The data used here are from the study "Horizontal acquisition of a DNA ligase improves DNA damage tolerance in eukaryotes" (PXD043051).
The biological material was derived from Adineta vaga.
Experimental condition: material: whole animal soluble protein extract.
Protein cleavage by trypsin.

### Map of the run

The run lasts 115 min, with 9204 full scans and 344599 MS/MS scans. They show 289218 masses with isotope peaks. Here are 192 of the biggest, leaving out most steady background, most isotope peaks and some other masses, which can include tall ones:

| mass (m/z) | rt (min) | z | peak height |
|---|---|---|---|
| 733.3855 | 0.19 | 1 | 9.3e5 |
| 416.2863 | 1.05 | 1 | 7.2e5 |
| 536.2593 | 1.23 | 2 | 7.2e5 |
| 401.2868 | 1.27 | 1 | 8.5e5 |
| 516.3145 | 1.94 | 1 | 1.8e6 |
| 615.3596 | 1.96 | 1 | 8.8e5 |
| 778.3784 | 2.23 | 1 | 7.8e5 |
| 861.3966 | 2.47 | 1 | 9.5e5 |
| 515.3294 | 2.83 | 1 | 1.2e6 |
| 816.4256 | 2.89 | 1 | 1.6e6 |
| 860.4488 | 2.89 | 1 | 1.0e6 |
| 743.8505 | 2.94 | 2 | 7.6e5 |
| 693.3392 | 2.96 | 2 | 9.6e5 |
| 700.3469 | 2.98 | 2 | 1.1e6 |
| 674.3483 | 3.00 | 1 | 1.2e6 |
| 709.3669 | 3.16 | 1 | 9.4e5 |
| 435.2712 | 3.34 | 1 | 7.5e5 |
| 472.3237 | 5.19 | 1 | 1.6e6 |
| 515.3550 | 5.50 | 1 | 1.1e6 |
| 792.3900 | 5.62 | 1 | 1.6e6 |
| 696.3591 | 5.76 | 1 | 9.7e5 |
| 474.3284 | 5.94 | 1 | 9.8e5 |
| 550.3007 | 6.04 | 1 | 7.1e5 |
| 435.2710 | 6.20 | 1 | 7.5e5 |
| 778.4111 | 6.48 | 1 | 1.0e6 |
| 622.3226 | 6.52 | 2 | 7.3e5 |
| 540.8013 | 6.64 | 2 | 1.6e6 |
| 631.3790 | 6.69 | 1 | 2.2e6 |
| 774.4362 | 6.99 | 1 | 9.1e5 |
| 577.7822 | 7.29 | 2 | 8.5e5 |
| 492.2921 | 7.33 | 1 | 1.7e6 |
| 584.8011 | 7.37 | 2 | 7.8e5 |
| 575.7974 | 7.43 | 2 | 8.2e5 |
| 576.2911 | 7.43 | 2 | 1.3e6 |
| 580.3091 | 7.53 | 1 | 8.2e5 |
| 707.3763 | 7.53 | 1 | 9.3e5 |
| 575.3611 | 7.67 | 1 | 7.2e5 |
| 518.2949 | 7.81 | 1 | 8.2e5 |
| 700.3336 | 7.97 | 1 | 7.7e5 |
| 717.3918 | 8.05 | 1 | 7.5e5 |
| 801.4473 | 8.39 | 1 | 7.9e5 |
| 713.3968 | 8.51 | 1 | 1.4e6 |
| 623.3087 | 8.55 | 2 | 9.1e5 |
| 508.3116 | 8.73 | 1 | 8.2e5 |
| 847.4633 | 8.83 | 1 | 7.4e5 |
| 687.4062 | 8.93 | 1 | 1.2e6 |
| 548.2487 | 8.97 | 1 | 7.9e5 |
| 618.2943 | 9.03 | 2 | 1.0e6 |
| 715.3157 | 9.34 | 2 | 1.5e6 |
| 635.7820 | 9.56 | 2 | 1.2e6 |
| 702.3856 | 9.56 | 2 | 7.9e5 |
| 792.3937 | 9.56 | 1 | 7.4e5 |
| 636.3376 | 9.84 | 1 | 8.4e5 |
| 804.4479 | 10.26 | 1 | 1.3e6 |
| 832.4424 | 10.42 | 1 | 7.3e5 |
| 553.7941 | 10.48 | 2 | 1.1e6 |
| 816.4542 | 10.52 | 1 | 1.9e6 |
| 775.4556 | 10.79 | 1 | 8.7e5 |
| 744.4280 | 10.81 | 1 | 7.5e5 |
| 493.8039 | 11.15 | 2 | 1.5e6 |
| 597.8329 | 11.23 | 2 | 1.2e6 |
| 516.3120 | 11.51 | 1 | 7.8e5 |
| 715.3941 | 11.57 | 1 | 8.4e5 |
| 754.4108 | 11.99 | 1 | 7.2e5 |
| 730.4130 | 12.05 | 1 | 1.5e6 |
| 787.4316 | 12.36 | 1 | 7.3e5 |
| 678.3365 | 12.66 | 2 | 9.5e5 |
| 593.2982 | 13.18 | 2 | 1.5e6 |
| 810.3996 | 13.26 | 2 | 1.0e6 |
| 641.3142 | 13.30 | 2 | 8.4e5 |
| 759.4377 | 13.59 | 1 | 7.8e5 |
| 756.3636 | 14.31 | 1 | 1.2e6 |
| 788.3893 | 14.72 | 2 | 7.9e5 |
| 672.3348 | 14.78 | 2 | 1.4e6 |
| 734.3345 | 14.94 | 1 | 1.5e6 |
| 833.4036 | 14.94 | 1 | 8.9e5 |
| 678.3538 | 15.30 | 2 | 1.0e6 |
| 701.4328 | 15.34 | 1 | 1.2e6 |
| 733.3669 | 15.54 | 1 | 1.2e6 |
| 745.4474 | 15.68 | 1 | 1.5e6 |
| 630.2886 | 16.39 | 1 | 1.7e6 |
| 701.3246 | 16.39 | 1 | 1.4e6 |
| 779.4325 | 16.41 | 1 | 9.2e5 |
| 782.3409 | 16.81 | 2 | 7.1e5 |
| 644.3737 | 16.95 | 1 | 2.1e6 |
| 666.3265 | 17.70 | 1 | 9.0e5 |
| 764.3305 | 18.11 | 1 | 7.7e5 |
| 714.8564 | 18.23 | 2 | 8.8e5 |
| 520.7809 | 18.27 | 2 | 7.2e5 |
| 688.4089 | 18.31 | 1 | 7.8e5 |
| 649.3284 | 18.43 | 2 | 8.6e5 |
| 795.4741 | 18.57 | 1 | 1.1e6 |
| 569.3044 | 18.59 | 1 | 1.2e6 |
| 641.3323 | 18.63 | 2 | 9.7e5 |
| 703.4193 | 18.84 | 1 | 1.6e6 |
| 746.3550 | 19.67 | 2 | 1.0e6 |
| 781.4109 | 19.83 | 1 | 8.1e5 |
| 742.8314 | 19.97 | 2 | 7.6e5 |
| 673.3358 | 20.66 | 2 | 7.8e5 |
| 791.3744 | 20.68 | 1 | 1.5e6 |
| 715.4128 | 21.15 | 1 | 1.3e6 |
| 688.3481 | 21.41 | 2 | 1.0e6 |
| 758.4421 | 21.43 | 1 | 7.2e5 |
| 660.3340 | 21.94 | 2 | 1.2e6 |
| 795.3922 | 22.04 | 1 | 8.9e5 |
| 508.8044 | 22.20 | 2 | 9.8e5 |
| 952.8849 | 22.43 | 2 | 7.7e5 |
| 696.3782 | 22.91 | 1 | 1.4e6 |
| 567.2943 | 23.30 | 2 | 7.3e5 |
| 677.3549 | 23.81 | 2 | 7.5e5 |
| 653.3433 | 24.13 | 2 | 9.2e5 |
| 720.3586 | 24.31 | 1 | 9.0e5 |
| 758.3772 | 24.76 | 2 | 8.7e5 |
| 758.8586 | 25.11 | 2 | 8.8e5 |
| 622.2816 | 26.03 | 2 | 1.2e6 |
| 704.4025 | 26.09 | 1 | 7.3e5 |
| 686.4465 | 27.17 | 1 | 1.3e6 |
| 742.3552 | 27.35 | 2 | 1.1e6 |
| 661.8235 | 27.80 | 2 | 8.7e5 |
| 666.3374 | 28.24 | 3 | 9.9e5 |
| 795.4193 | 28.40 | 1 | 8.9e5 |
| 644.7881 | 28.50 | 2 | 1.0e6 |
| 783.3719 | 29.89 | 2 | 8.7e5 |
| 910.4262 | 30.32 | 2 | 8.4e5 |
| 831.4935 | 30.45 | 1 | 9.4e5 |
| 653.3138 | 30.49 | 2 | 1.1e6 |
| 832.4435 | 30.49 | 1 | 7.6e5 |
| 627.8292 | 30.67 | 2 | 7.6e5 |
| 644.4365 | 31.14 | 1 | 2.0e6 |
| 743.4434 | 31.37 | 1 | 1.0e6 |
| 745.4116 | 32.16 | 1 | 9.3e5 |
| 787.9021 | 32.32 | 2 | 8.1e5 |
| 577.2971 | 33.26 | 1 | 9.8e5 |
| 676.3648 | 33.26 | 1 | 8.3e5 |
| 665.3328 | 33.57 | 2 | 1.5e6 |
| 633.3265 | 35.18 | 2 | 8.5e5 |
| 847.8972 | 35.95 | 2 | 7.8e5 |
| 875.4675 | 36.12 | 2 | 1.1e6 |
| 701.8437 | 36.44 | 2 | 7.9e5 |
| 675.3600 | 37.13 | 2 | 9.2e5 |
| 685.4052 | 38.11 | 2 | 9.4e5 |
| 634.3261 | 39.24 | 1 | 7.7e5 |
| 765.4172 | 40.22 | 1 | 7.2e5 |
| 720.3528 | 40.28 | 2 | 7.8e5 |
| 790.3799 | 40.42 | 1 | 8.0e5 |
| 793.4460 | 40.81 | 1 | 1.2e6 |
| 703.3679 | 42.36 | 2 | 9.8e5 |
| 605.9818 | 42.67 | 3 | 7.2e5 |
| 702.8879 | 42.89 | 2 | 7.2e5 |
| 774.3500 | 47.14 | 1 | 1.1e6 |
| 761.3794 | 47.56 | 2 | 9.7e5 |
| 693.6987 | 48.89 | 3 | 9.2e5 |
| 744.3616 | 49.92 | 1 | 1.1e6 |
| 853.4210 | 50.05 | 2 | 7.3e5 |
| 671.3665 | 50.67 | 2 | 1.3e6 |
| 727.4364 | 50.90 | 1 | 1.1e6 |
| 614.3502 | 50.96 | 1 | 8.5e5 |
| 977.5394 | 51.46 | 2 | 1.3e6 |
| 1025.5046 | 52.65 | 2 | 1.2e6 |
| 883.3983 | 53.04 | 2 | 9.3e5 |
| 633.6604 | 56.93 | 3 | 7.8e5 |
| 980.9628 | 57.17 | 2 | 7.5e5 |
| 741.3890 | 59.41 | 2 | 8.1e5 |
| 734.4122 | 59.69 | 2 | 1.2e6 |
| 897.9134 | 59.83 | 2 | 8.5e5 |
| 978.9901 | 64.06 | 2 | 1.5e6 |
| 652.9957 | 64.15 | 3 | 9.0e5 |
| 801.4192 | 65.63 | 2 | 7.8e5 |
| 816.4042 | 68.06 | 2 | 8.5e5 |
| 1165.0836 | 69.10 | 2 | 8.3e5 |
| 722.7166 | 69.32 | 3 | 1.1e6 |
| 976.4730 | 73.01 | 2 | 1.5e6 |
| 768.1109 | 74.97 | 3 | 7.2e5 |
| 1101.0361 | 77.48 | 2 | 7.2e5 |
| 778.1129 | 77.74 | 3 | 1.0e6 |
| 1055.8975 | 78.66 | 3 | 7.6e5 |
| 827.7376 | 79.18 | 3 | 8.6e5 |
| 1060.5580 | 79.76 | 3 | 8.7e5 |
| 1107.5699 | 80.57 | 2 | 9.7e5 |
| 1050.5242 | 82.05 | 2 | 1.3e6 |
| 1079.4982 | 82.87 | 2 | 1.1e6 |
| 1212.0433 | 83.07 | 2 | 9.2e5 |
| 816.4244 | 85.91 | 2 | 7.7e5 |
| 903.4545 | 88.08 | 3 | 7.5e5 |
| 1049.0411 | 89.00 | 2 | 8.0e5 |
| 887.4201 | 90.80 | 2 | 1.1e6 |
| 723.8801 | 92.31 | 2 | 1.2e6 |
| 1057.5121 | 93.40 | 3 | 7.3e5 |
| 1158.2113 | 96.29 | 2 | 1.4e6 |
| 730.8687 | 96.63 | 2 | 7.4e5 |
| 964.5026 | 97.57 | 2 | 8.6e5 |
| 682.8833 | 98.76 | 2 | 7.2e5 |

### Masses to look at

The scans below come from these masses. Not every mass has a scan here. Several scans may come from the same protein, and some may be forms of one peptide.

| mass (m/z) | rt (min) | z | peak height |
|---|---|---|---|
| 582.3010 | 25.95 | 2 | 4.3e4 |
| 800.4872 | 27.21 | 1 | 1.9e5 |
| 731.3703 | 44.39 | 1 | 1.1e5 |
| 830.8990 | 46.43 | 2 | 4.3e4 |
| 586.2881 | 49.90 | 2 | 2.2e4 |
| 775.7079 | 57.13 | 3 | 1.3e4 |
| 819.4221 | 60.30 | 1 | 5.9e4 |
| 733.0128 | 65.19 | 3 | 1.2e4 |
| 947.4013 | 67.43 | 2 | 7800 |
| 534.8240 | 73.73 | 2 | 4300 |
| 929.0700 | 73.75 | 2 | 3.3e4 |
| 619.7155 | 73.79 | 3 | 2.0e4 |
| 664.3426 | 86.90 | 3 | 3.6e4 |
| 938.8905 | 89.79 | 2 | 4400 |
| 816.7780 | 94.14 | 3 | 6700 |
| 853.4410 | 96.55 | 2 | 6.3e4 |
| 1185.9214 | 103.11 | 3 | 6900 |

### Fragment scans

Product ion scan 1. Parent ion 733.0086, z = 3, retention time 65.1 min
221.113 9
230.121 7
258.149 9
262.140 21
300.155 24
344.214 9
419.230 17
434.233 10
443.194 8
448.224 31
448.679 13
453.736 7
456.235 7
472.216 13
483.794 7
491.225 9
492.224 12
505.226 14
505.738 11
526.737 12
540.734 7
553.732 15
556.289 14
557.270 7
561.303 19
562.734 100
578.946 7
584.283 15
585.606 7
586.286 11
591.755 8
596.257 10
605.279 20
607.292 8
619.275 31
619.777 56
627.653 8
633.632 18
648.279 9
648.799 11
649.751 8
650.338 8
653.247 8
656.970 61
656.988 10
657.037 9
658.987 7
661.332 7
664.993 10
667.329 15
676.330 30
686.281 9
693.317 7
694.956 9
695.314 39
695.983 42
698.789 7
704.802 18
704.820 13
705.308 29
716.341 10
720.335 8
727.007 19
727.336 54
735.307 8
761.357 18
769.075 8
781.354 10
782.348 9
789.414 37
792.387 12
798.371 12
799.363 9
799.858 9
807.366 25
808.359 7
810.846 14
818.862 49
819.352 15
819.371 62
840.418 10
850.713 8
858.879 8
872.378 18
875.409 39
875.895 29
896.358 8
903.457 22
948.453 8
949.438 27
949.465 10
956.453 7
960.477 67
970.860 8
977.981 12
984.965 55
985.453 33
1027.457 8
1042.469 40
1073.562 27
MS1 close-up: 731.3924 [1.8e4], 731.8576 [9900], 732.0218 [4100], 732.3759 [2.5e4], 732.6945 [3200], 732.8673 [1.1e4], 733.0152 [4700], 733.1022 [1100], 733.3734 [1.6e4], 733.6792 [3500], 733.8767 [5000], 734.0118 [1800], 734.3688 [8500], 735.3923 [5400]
Assignment: no reliable match

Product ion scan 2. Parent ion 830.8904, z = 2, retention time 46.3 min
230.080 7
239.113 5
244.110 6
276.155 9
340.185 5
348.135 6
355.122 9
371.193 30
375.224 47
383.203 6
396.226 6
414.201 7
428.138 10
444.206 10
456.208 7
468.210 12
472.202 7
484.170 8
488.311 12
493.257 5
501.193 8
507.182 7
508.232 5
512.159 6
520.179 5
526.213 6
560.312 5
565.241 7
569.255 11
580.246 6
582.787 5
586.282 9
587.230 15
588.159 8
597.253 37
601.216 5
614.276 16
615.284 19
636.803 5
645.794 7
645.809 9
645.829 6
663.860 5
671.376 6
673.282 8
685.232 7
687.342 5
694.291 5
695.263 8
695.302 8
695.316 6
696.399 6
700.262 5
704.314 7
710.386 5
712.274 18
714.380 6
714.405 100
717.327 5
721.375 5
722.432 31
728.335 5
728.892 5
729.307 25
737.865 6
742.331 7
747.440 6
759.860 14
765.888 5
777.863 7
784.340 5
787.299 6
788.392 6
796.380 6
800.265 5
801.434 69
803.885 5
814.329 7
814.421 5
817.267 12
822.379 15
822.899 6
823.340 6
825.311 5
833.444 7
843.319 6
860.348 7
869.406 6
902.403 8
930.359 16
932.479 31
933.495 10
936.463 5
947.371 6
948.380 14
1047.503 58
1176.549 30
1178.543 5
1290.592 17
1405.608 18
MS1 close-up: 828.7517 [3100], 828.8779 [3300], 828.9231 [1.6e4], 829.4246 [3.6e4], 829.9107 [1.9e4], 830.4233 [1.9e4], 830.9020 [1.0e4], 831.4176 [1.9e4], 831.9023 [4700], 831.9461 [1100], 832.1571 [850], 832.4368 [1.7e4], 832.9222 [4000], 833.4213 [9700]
Assignment: AAIDNEDMSPEIVEK, 99%
Explained peaks: 276.155 -> y2, 340.185 -> internal PEI, 371.193 -> b4, 375.224 -> y3, 414.201 -> internal AIDN, 468.210 -> b5-17, 472.202 -> internal IDNE, 488.311 -> y4, 586.282 -> a6, 597.253 -> b6-17, 614.276 -> b6, 636.803 -> y11-18^2, 645.794 -> y11^2, 696.399 -> y6-18, 712.274 -> b7-17, 714.405 -> y6, 729.307 -> b7, 759.860 -> y13^2, 801.434 -> y7, 822.379 -> prec-17^2, 843.319 -> b8-17, 860.348 -> b8, 930.359 -> b9-17, 932.479 -> y8, 947.371 -> b9, 1047.503 -> y9, 1176.549 -> y10, 1290.592 -> y11, 1405.608 -> y12

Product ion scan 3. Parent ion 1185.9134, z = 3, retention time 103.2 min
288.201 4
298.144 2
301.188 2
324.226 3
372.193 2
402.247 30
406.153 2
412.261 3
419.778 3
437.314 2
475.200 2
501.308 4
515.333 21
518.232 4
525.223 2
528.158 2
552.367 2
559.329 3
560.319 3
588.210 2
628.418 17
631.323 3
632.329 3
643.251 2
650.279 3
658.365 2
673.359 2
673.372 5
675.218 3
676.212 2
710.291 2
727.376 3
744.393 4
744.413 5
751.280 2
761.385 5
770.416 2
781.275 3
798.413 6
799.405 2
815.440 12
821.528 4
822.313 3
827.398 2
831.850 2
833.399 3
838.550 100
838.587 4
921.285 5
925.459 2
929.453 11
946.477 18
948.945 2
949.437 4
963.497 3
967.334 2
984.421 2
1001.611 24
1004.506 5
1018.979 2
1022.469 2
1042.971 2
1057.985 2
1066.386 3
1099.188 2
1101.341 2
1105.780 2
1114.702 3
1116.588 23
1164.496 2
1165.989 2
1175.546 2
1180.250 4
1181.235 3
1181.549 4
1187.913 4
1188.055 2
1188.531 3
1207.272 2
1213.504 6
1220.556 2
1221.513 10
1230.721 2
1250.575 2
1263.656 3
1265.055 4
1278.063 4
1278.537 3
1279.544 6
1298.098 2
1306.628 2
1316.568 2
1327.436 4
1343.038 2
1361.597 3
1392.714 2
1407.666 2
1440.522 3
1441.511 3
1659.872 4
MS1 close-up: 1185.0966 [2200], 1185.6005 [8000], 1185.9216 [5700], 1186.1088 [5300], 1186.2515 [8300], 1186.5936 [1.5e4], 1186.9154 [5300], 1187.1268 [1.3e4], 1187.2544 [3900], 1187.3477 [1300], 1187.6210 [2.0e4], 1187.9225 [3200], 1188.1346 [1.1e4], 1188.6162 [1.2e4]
Assignment: ILANFNAAMGIFEEMDEADEDDLYPLLLNLR, 50%; IIANFNAAMGIFEEMDEADEDDLYPLLLNLR, 50%
Leucine and isoleucine cannot be told apart here.
Explained peaks (best match): 288.201 -> y2, 324.226 -> internal PLL, 402.247 -> y3, 412.261 -> b4, 419.778 -> y7^2, 437.314 -> internal PLLL, 501.308 -> y8^2, 515.333 -> y4, 559.329 -> b5, 628.418 -> y5, 673.372 -> b6, 727.376 -> b7-17, 744.413 -> b7, 798.413 -> b8-17, 815.440 -> b8, 821.528 -> y7-17, 838.550 -> y7, 929.453 -> b9-17, 946.477 -> b9, 1001.611 -> y8, 1114.702 -> y9, 1116.588 -> b11, 1180.250 -> prec-17^3, 1220.556 -> y20^2, 1263.656 -> b12, 1392.714 -> b13, 1659.872 -> y14

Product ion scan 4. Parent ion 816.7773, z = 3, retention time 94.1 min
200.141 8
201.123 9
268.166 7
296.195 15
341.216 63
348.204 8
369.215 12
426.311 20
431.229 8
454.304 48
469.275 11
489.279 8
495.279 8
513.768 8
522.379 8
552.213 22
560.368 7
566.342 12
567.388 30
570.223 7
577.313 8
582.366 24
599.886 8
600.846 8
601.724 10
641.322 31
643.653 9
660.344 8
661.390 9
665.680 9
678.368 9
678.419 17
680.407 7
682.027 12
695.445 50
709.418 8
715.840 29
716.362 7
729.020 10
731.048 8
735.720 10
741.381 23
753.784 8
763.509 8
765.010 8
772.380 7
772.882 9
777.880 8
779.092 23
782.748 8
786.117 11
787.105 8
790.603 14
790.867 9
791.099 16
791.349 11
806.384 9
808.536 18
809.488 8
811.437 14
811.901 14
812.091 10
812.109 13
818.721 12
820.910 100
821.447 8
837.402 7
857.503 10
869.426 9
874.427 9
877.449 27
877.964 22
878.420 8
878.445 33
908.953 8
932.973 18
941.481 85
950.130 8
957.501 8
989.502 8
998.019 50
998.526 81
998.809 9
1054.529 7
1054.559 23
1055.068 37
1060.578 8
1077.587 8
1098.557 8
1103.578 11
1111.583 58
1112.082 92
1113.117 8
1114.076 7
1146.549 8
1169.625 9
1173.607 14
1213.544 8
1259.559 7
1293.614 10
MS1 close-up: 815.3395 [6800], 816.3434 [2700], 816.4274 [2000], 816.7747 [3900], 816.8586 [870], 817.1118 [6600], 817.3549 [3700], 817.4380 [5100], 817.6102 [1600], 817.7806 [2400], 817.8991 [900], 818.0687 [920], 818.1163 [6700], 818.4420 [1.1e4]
Assignment: LLNLLQIPLHFNYEVYTTTR, 99%
Explained peaks: 341.216 -> b3, 348.204 -> internal PLH, 454.304 -> b4, 469.275 -> internal NLLQ, 567.388 -> b5, 641.322 -> y5, 678.419 -> b6-17, 695.445 -> b6, 715.840 -> y11^2, 772.380 -> y12^2, 772.882 -> y12^2 M+1, 779.092 -> y19^3, 808.536 -> b7, 811.901 -> y13-18^2, 820.910 -> y13^2, 869.426 -> y7, 877.449 -> y14^2, 932.973 -> y15-17^2, 941.481 -> y15^2, 989.502 -> y16-17^2, 998.019 -> y16^2, 998.526 -> y16^2 M+1, 1054.559 -> y17^2, 1055.068 -> y17^2 M+1, 1111.583 -> y18^2, 1112.082 -> y18^2 M+1, 1146.549 -> y9, 1293.614 -> y10

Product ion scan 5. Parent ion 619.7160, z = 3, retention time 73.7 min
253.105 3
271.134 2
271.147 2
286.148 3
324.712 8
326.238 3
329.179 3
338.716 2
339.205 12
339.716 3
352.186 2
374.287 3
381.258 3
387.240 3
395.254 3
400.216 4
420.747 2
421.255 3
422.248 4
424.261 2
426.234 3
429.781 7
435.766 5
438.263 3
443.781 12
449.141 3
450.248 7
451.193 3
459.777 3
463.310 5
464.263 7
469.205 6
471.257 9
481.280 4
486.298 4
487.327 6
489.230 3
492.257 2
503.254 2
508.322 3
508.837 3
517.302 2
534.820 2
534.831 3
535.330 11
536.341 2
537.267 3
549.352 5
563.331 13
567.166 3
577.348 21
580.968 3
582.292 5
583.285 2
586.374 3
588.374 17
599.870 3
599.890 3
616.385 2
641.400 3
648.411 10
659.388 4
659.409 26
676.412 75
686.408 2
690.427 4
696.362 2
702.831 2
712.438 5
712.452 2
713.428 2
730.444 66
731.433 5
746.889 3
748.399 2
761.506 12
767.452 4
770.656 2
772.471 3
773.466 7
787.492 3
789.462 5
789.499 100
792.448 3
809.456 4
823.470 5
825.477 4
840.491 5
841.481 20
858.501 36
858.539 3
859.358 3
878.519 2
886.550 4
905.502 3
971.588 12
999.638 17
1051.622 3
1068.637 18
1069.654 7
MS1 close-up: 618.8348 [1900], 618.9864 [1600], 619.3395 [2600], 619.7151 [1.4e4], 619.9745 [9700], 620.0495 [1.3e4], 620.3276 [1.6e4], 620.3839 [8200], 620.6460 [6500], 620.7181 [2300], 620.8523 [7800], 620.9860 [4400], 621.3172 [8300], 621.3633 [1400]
Assignment: LIVHNVLPIQAATNILK, 99%
Explained peaks: 326.238 -> b3, 329.179 -> internal TNI, 338.716 -> b6^2, 339.205 -> internal PIQ, 395.254 -> b7^2, 400.216 -> internal ATNI, 420.747 -> y8-18^2, 443.781 -> b8^2, 450.248 -> internal VHNV, 463.310 -> b4, 464.263 -> internal IVHN, 481.280 -> internal PIQAA, 486.298 -> y9^2, 487.327 -> y4, 534.820 -> y10^2, 549.352 -> a5, 577.348 -> b5, 588.374 -> y5, 599.870 -> b11^2, 641.400 -> y6-18, 659.388 -> b6-17, 659.409 -> y6, 676.412 -> b6, 712.438 -> y7-18, 713.428 -> y7-17, 730.444 -> y7, 761.506 -> a7, 772.471 -> b7-17, 789.499 -> b7, 840.491 -> y8-18, 841.481 -> y8-17, 858.501 -> y8, 886.550 -> b8, 971.588 -> y9, 999.638 -> b9, 1051.622 -> y10-17, 1068.637 -> y10

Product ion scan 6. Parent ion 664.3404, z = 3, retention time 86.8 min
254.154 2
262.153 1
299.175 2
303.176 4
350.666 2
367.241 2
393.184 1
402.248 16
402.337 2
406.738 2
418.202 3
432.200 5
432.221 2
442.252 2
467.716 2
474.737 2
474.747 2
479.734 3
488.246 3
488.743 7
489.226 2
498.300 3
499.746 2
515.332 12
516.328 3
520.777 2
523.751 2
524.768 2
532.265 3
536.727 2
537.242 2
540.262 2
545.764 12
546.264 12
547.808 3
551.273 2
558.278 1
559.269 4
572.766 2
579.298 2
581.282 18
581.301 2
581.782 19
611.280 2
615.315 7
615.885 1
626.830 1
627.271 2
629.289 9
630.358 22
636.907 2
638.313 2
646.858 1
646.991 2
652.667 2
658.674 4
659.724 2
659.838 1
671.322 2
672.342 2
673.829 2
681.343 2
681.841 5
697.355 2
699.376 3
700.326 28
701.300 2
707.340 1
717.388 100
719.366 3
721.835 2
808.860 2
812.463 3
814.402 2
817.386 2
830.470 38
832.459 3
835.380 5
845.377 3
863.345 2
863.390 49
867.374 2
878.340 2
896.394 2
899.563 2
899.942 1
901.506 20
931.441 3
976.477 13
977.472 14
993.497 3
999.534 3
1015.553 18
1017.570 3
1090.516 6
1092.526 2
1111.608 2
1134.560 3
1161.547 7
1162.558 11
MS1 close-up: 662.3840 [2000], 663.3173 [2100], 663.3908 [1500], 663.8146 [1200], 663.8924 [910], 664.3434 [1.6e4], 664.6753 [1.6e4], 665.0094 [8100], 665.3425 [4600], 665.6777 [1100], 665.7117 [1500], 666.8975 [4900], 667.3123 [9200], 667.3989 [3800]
Assignment: ERDLDAYLNALSDIVQR, 90%
Explained peaks: 303.176 -> y2, 350.666 -> b6^2, 402.248 -> y3, 406.738 -> y7-18^2, 432.200 -> b7^2, 442.252 -> y8-18^2, 479.734 -> b8-18^2, 488.743 -> b8^2, 498.300 -> y4-17, 515.332 -> y4, 537.242 -> b9-17^2, 545.764 -> b9^2, 546.264 -> b9^2 M+1, 572.766 -> b10-17^2, 581.282 -> b10^2, 581.782 -> b10^2 M+1, 611.280 -> b5-18, 629.289 -> b5, 630.358 -> y5, 658.674 -> prec-17^3, 672.342 -> b12-18^2, 681.343 -> b12^2, 699.376 -> y6-18, 700.326 -> b6, 717.388 -> y6, 812.463 -> y7-18, 830.470 -> y7, 845.377 -> b7-18, 863.390 -> b7, 899.942 -> b16-18^2, 901.506 -> y8, 976.477 -> b8, 977.472 -> b8 M+1, 1015.553 -> y9, 1090.516 -> b9, 1111.608 -> y10-17, 1161.547 -> b10

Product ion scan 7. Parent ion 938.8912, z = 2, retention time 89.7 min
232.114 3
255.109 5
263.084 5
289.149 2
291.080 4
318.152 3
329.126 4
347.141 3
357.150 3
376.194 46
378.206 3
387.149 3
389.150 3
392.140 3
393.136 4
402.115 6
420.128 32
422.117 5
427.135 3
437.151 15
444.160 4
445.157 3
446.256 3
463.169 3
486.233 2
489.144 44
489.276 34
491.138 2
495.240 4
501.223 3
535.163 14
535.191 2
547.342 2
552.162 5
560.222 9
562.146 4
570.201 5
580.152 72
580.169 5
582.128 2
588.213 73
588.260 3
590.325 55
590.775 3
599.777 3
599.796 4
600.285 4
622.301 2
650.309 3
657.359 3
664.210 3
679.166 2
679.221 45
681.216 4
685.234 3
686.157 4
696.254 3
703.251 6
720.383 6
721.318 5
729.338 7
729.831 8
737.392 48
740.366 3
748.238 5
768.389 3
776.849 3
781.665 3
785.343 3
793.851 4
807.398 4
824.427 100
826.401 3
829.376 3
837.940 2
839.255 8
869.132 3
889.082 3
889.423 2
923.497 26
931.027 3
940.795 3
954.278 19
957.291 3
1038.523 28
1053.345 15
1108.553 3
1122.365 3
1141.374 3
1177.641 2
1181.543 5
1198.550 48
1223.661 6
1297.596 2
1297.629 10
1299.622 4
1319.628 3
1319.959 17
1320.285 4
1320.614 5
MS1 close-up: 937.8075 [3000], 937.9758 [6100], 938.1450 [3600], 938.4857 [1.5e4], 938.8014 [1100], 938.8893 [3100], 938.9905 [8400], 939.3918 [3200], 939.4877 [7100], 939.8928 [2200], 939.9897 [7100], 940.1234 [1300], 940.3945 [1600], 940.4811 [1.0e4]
Assignment: C(pyrocam)FEC(cam)VC(cam)DVSFTLSNR, 75%
Explained peaks: 263.084 -> a2, 291.080 -> b2, 376.194 -> y3, 389.150 -> internal EC(cam)V, 402.115 -> b3-18, 420.128 -> b3, 437.151 -> internal FEC(cam), 489.276 -> y4, 535.163 -> internal C(cam)VC(cam)D, 552.162 -> a4, 562.146 -> b4-18, 580.152 -> b4, 590.325 -> y5, 590.775 -> y10-18^2, 599.777 -> y10^2, 679.221 -> b5, 729.338 -> y12^2, 737.392 -> y6, 785.343 -> y13-17^2, 793.851 -> y13^2, 807.398 -> y7-17, 824.427 -> y7, 839.255 -> b6, 923.497 -> y8, 954.278 -> b7, 1038.523 -> y9, 1053.345 -> b8, 1122.365 -> b9-18, 1181.543 -> y10-17, 1198.550 -> y10, 1297.629 -> y11

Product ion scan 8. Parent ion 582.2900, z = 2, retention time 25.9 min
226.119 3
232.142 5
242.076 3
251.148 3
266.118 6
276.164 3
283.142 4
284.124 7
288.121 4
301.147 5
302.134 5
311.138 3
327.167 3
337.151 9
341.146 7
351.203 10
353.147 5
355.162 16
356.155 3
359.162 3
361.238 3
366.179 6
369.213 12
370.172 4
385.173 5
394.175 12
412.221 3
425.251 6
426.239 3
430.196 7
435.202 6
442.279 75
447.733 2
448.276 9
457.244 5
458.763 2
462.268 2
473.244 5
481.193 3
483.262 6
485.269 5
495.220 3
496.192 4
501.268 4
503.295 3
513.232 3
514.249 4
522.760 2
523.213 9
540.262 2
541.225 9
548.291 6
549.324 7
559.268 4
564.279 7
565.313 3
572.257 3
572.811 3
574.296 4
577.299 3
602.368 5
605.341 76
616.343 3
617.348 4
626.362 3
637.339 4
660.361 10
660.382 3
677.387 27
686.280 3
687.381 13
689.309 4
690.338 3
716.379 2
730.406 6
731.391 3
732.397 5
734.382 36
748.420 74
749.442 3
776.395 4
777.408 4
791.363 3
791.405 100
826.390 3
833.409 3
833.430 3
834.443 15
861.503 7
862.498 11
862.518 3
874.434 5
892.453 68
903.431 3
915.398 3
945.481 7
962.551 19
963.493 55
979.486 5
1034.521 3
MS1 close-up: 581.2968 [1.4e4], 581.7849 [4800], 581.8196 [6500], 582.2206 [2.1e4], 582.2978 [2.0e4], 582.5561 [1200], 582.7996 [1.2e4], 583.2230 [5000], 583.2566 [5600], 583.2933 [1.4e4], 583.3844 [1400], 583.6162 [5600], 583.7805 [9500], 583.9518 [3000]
Assignment: EAATGEYPIGR, 99%
Explained peaks: 232.142 -> y2, 288.121 -> internal TGE, 355.162 -> b4-18, 425.251 -> y4-17, 430.196 -> b5, 442.279 -> y4, 473.244 -> y9-18^2, 541.225 -> b6-18, 605.341 -> y5, 716.379 -> y6-18, 734.382 -> y6, 791.405 -> y7, 874.434 -> y8-18, 892.453 -> y8, 945.481 -> y9-18, 963.493 -> y9, 1034.521 -> y10

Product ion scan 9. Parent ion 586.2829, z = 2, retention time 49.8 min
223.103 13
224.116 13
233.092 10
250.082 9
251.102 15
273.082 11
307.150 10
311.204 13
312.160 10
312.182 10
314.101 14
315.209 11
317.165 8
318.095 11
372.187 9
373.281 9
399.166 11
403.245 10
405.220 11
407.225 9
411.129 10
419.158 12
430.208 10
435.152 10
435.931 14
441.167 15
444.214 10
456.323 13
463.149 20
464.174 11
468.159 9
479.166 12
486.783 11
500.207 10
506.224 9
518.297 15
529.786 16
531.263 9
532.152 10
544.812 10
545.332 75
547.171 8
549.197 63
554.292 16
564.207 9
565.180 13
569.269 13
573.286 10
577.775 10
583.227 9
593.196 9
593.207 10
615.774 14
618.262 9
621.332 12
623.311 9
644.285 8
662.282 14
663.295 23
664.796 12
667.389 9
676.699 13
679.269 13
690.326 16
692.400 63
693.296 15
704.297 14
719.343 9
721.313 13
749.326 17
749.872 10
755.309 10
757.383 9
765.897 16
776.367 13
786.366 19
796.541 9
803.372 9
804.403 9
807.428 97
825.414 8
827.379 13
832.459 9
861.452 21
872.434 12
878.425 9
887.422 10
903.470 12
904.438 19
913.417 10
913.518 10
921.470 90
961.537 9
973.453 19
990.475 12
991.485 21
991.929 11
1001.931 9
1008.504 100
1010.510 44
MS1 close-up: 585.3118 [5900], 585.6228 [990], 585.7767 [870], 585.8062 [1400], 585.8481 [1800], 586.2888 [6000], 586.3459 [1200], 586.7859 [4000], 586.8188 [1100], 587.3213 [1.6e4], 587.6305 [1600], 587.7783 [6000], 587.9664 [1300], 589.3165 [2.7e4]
Assignment: YSNDFGDIIK, 95%
Explained peaks: 233.092 -> b2-18, 251.102 -> b2, 373.281 -> y3, 435.152 -> internal DFGD, 463.149 -> b4-17, 545.332 -> y5, 577.775 -> prec-17^2, 692.400 -> y6, 807.428 -> y7, 904.438 -> y8-17, 921.470 -> y8, 991.485 -> y9-17, 1008.504 -> y9

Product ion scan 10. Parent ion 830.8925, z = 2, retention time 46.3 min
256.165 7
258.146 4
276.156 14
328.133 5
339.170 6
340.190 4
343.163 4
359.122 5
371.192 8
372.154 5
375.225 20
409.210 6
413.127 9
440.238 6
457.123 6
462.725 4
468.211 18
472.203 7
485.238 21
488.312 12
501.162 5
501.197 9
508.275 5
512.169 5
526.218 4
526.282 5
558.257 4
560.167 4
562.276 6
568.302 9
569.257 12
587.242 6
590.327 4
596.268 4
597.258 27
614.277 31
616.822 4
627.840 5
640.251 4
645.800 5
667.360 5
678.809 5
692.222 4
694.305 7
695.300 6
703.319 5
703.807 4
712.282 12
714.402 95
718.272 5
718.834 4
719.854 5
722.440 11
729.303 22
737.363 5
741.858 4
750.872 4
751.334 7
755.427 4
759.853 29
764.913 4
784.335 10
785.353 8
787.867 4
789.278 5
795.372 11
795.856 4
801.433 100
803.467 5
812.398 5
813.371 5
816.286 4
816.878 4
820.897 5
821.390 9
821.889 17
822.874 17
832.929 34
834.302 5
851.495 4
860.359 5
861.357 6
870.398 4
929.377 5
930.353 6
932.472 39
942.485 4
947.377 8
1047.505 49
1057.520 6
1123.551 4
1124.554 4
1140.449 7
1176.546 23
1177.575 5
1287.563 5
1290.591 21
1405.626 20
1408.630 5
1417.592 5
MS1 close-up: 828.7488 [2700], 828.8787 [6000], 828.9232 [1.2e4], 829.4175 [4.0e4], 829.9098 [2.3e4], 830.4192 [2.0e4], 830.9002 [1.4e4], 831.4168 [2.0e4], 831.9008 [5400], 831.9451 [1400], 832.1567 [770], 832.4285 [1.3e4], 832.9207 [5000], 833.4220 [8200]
The same precursor as scan 2 and at about the same time. The peaks in common include that scan's y7, y8, y9, y10, y11, y11^2, y12 and y13^2.
Assignment: AAIDNEDMSPEIVEK, 99%
Explained peaks: 256.165 -> b3, 258.146 -> y2-18, 276.156 -> y2, 340.190 -> internal PEI, 343.163 -> internal IDN, 359.122 -> internal DNE, 371.192 -> b4, 375.225 -> y3, 468.211 -> b5-17, 472.203 -> internal IDNE, 485.238 -> b5, 488.312 -> y4, 568.302 -> internal PEIVE, 596.268 -> b6-18, 597.258 -> b6-17, 614.277 -> b6, 645.800 -> y11^2, 694.305 -> y12-18^2, 703.319 -> y12^2, 712.282 -> b7-17, 714.402 -> y6, 729.303 -> b7, 751.334 -> y13-17^2, 759.853 -> y13^2, 795.372 -> y14^2, 801.433 -> y7, 821.889 -> prec-18^2, 860.359 -> b8, 929.377 -> b9-18, 930.353 -> b9-17, 932.472 -> y8, 947.377 -> b9, 1047.505 -> y9, 1176.546 -> y10, 1290.591 -> y11, 1405.626 -> y12

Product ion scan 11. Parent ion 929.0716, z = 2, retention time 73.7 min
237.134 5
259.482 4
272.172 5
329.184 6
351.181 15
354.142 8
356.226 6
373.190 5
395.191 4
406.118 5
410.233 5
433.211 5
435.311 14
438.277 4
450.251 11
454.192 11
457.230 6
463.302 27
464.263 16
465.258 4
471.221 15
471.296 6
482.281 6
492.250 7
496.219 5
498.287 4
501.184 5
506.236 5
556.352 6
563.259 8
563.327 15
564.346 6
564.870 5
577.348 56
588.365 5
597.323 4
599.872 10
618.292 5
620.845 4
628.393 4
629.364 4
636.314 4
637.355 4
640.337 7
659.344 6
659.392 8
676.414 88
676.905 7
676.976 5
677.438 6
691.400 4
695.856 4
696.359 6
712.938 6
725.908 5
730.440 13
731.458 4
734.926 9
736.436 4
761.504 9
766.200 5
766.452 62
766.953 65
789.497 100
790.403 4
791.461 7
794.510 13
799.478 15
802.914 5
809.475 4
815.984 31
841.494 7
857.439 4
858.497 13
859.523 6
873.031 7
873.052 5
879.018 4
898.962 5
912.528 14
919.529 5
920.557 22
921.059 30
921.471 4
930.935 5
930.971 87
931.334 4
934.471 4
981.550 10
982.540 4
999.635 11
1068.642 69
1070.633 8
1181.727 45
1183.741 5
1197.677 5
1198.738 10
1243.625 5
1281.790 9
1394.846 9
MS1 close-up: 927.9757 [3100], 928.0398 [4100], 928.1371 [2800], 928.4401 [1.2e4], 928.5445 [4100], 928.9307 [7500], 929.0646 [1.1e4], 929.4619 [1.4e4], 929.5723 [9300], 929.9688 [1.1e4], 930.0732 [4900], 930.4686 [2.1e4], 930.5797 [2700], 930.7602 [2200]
The same neutral mass as scan 5, at another charge and at about the same time. Shared peaks include scan 5's b6, b7, b9, b11^2, y5, y7, y8 and y10.
Assignment: LIVHNVLPIQAATNILK, 99%
Explained peaks: 237.134 -> internal VH, 329.184 -> internal TNI, 435.311 -> a4, 463.302 -> b4, 464.263 -> internal IVHN, 564.346 -> b10^2, 577.348 -> b5, 588.365 -> y5, 599.872 -> b11^2, 659.392 -> b6-17, 676.414 -> b6, 676.905 -> b13-18^2, 730.440 -> y7, 761.504 -> a7, 766.452 -> y14^2, 766.953 -> y14^2 M+1, 789.497 -> b7, 799.478 -> b15^2, 815.984 -> y15^2, 841.494 -> y8-17, 858.497 -> y8, 920.557 -> prec-17^2, 921.059 -> prec-17^2 M+1, 999.635 -> b9, 1068.642 -> y10, 1181.727 -> y11, 1198.738 -> b11, 1394.846 -> y13

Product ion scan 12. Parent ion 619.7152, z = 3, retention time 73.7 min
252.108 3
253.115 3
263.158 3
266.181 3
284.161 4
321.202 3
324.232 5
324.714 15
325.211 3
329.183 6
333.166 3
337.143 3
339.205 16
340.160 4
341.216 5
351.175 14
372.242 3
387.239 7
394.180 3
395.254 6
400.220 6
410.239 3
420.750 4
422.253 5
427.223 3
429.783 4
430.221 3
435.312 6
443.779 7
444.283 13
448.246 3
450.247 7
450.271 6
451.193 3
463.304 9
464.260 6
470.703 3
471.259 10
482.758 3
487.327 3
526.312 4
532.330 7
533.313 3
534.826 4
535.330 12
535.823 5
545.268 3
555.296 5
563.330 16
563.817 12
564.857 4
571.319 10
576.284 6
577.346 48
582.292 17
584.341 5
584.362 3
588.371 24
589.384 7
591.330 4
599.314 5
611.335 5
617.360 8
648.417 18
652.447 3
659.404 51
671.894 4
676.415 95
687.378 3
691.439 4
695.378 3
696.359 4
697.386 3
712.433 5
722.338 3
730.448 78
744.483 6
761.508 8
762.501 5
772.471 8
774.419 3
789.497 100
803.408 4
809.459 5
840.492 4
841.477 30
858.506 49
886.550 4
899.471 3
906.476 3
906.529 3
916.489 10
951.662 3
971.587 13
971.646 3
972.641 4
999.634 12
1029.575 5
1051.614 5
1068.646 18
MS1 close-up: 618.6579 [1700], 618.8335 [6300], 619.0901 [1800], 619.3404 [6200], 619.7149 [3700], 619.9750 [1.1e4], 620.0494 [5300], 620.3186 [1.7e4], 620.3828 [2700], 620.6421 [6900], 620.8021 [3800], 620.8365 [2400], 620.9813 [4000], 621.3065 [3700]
Same precursor as scan 5 and at about the same time. The peaks in common include scan 5's y4, y5, y6, y7, y8, y9, y10 and y10^2.
Assignment: LIVHNVLPIQAATNILK, 99%
Explained peaks: 252.108 -> internal HN, 321.202 -> y6-18^2, 329.183 -> internal TNI, 339.205 -> internal PIQ, 341.216 -> internal NIL, 351.175 -> internal VHN, 395.254 -> b7^2, 400.220 -> internal ATNI, 410.239 -> internal PIQA, 420.750 -> y8-18^2, 443.779 -> b8^2, 450.247 -> internal VHNV, 463.304 -> b4, 464.260 -> internal IVHN, 487.327 -> y4, 526.312 -> y10-17^2, 534.826 -> y10^2, 577.346 -> b5, 588.371 -> y5, 648.417 -> a6, 659.404 -> y6, 676.415 -> b6, 712.433 -> y7-18, 730.448 -> y7, 761.508 -> a7, 772.471 -> b7-17, 789.497 -> b7, 840.492 -> y8-18, 841.477 -> y8-17, 858.506 -> y8, 886.550 -> b8, 971.587 -> y9, 971.646 -> a9, 999.634 -> b9, 1051.614 -> y10-17, 1068.646 -> y10
Apparently also in the isolation window: IPLINLENWK (2+, m/z 620.36): 324.232 -> b3, 803.408 -> y6, 916.489 -> y7, 1029.575 -> y8

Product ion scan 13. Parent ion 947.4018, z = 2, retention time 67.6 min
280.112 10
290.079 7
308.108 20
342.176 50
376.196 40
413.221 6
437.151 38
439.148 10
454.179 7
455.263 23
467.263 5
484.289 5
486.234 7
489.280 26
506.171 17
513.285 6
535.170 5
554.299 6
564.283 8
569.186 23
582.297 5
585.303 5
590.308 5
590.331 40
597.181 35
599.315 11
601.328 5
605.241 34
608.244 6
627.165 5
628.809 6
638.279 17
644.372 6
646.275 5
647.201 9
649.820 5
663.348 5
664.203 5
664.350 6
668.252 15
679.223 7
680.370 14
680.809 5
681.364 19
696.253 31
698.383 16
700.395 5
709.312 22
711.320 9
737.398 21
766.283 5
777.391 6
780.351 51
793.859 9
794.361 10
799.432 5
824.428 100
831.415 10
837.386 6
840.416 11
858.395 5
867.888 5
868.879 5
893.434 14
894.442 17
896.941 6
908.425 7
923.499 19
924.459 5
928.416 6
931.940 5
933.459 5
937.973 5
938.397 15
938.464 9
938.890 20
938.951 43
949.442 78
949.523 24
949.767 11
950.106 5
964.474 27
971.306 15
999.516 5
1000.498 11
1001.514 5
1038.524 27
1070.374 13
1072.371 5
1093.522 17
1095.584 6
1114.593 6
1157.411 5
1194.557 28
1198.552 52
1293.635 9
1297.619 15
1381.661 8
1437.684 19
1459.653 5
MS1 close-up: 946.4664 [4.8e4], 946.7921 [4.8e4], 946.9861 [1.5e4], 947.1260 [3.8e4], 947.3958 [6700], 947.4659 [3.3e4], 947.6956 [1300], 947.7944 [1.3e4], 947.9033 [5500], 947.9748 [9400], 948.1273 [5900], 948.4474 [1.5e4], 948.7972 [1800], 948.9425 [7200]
Assignment: C(cam)FEC(cam)VC(cam)DVSFTLSNR, 99%
Explained peaks: 280.112 -> a2, 308.108 -> b2, 376.196 -> y3, 437.151 -> b3, 489.280 -> y4, 535.170 -> internal C(cam)VC(cam)D, 569.186 -> a4, 590.331 -> y5, 597.181 -> b4, 668.252 -> a5, 696.253 -> b5, 737.398 -> y6, 793.859 -> y13^2, 794.361 -> y13^2 M+1, 824.428 -> y7, 923.499 -> y8, 938.397 -> prec-18^2, 938.890 -> prec-17^2, 971.306 -> b7, 1038.524 -> y9, 1070.374 -> b8, 1157.411 -> b9, 1198.552 -> y10, 1297.619 -> y11
Apparently also in the isolation window: VNQIGSVTEAIAAC(cam)TMAR (2+, m/z 946.47): 342.176 -> b3, 455.263 -> b4, 599.315 -> b6, 638.279 -> y5, 698.383 -> b7, 709.312 -> y6, 780.351 -> y7, 799.432 -> b8, 893.434 -> y8, 964.474 -> y9, 999.516 -> b10, 1093.522 -> y10, 1194.557 -> y11, 1293.635 -> y12, 1437.684 -> y14

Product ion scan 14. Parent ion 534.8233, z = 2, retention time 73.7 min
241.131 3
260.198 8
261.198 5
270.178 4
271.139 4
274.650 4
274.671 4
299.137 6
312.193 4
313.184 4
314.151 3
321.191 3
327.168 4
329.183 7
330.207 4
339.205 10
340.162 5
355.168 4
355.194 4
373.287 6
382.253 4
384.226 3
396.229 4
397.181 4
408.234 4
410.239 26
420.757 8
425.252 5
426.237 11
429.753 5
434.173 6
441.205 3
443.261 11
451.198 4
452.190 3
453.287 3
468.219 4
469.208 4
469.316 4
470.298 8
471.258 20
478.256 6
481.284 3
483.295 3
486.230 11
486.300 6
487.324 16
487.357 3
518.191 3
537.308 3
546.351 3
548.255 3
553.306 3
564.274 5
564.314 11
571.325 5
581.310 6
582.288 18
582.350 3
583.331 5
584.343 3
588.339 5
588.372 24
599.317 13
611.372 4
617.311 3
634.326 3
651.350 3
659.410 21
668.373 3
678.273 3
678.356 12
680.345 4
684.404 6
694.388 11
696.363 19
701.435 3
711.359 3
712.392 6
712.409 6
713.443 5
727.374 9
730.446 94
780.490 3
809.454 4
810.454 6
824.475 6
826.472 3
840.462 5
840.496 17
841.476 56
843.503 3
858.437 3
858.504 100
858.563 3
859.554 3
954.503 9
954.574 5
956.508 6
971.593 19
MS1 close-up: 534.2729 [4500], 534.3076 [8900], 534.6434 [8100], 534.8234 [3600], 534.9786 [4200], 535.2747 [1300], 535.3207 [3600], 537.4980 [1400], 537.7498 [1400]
Against scan 12, this peptide measures about 788.49 Da lighter. The peaks in common include scan 12's y4, y5, y6, y7, y8 and y9.
Assignment: PIQAATNILK, 99%
Explained peaks: 260.198 -> y2, 271.139 -> internal QAA, 321.191 -> b3-18, 329.183 -> internal TNI, 330.207 -> y6^2, 339.205 -> b3, 373.287 -> y3, 384.226 -> internal IQAA, 410.239 -> b4, 420.757 -> y8-18^2, 429.753 -> y8^2, 469.316 -> y4-18, 470.298 -> y4-17, 481.284 -> b5, 486.300 -> y9^2, 487.324 -> y4, 564.314 -> b6-18, 588.372 -> y5, 659.410 -> y6, 668.373 -> a7, 678.356 -> b7-18, 696.363 -> b7, 730.446 -> y7, 809.454 -> b8, 840.496 -> y8-18, 841.476 -> y8-17, 858.504 -> y8, 954.574 -> y9-17, 971.593 -> y9

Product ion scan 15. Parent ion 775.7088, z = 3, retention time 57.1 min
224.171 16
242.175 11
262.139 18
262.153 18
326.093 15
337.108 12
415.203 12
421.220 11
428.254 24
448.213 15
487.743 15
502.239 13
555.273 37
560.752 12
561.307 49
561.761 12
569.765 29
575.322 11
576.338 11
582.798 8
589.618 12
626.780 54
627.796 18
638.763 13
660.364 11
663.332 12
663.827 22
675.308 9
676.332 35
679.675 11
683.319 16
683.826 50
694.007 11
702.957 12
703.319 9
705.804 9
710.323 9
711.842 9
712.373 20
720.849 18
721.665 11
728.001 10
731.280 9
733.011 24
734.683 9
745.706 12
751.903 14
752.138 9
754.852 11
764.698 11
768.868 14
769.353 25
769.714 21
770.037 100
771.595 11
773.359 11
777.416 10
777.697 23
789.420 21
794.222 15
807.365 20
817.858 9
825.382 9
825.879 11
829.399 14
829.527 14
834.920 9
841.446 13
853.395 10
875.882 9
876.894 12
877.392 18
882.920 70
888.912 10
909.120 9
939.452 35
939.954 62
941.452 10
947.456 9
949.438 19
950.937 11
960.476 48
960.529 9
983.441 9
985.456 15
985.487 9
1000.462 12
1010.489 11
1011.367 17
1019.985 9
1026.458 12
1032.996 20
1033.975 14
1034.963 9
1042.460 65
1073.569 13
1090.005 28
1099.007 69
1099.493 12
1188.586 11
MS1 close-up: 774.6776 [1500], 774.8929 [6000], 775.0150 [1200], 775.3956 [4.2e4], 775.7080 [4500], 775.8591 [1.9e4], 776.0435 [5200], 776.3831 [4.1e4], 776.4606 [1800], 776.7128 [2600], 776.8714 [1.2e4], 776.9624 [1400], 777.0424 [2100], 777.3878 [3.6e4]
Assignment: no reliable match

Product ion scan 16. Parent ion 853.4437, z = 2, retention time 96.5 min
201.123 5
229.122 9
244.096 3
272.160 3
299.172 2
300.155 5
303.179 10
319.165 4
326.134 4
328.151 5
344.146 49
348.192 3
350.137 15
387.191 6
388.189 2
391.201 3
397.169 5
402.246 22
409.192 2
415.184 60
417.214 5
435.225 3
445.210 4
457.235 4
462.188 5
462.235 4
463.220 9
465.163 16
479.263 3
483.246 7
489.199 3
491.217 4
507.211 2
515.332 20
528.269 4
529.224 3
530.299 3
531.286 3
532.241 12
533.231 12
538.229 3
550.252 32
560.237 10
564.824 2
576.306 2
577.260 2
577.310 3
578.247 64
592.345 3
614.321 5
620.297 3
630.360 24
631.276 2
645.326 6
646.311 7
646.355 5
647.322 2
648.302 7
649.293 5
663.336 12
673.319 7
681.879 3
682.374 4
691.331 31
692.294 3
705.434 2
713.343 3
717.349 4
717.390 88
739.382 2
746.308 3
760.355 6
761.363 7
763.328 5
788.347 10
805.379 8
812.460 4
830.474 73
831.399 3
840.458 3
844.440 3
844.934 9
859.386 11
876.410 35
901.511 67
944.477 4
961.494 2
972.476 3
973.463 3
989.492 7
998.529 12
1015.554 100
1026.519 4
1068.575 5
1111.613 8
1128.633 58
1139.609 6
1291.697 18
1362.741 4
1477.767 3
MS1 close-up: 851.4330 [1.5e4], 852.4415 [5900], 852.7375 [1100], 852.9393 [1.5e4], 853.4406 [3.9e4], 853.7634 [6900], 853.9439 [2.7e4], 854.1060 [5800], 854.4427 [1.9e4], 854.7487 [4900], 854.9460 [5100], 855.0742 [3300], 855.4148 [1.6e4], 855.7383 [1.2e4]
Compared with scan 6, the neutral mass is about 285.13 Da lighter. Recurring here: scan 6's y2, y3, y4, y5, y6, y7, y8 and y9. Moved by the same mass: that scan's b9 to 805.379 (b7 here), b10 to 876.410 (b8 here).
Assignment: DLDAYLNALSDIVQR, 99%
Explained peaks: 201.123 -> a2, 229.122 -> b2, 272.160 -> internal ALS, 299.172 -> internal LNA, 300.155 -> internal LDA, 303.179 -> y2, 326.134 -> b3-18, 344.146 -> b3, 348.192 -> internal AYL, 350.137 -> internal DAY, 387.191 -> a4, 391.201 -> internal YLN, 397.169 -> b4-18, 402.246 -> y3, 415.184 -> b4, 462.235 -> internal AYLN, 463.220 -> internal LDAY, 515.332 -> y4, 550.252 -> a5, 560.237 -> b5-18, 564.824 -> y10^2, 578.247 -> b5, 630.360 -> y5, 646.355 -> y11^2, 663.336 -> a6, 673.319 -> b6-18, 681.879 -> y12^2, 691.331 -> b6, 717.390 -> y6, 739.382 -> y13^2, 788.347 -> b7-17, 805.379 -> b7, 812.460 -> y7-18, 830.474 -> y7, 844.440 -> prec-18^2, 844.934 -> prec-17^2, 859.386 -> b8-17, 876.410 -> b8, 901.511 -> y8, 961.494 -> a9, 972.476 -> b9-17, 989.492 -> b9, 998.529 -> y9-17, 1015.554 -> y9, 1111.613 -> y10-17, 1128.633 -> y10, 1291.697 -> y11, 1362.741 -> y12, 1477.767 -> y13

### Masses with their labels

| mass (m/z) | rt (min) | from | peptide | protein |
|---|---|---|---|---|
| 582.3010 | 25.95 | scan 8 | EAATGEYPIGR | SCD domain-containing protein (A0A815EZ91) |
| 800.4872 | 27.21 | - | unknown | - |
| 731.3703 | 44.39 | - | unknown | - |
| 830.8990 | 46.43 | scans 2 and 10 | AAIDNEDMSPEIVEK | SCD domain-containing protein (A0A815EZ91) |
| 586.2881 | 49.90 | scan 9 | YSNDFGDIIK | SCD domain-containing protein (A0A815EZ91) |
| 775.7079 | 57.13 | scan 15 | unknown | - |
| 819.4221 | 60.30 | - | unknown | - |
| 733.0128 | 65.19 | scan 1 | unknown | - |
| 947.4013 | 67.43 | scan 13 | C(cam)FEC(cam)VC(cam)DVSFTLSNR | SCD domain-containing protein (A0A815EZ91) |
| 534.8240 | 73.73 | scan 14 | PIQAATNILK | SCD domain-containing protein (A0A815EZ91) |
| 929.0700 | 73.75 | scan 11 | LIVHNVLPIQAATNILK | SCD domain-containing protein (A0A815EZ91) |
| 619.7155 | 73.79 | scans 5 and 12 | LIVHNVLPIQAATNILK | SCD domain-containing protein (A0A815EZ91) |
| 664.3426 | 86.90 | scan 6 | ERDLDAYLNALSDIVQR | SCD domain-containing protein (A0A815EZ91) |
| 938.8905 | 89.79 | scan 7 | C(pyrocam)FEC(cam)VC(cam)DVSFTLSNR (uncertain) | SCD domain-containing protein (A0A815EZ91), if the peptide is right |
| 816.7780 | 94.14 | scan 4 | LLNLLQIPLHFNYEVYTTTR | SCD domain-containing protein (A0A815EZ91) |
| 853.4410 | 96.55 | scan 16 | DLDAYLNALSDIVQR | SCD domain-containing protein (A0A815EZ91) |
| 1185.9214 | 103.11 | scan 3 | ILANFNAAMGIFEEMDEADEDDLYPLLLNLR (I or L uncertain) | SCD domain-containing protein (A0A815EZ91) |

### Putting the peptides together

- Scans 2, 3, 4, 5, 6, 8, 9, 10, 11, 12, 13, 14 and 16: 10 peptides of SCD domain-containing protein (EDS130_LOCUS31513, A0A815EZ91, Adineta ricciae). These scans cover residues 548-558, 602-621, 623-639, 652-666, 678-708, 734-748, 878-894 and 899-908 of its 1093 residues. Scan 7 may belong here too.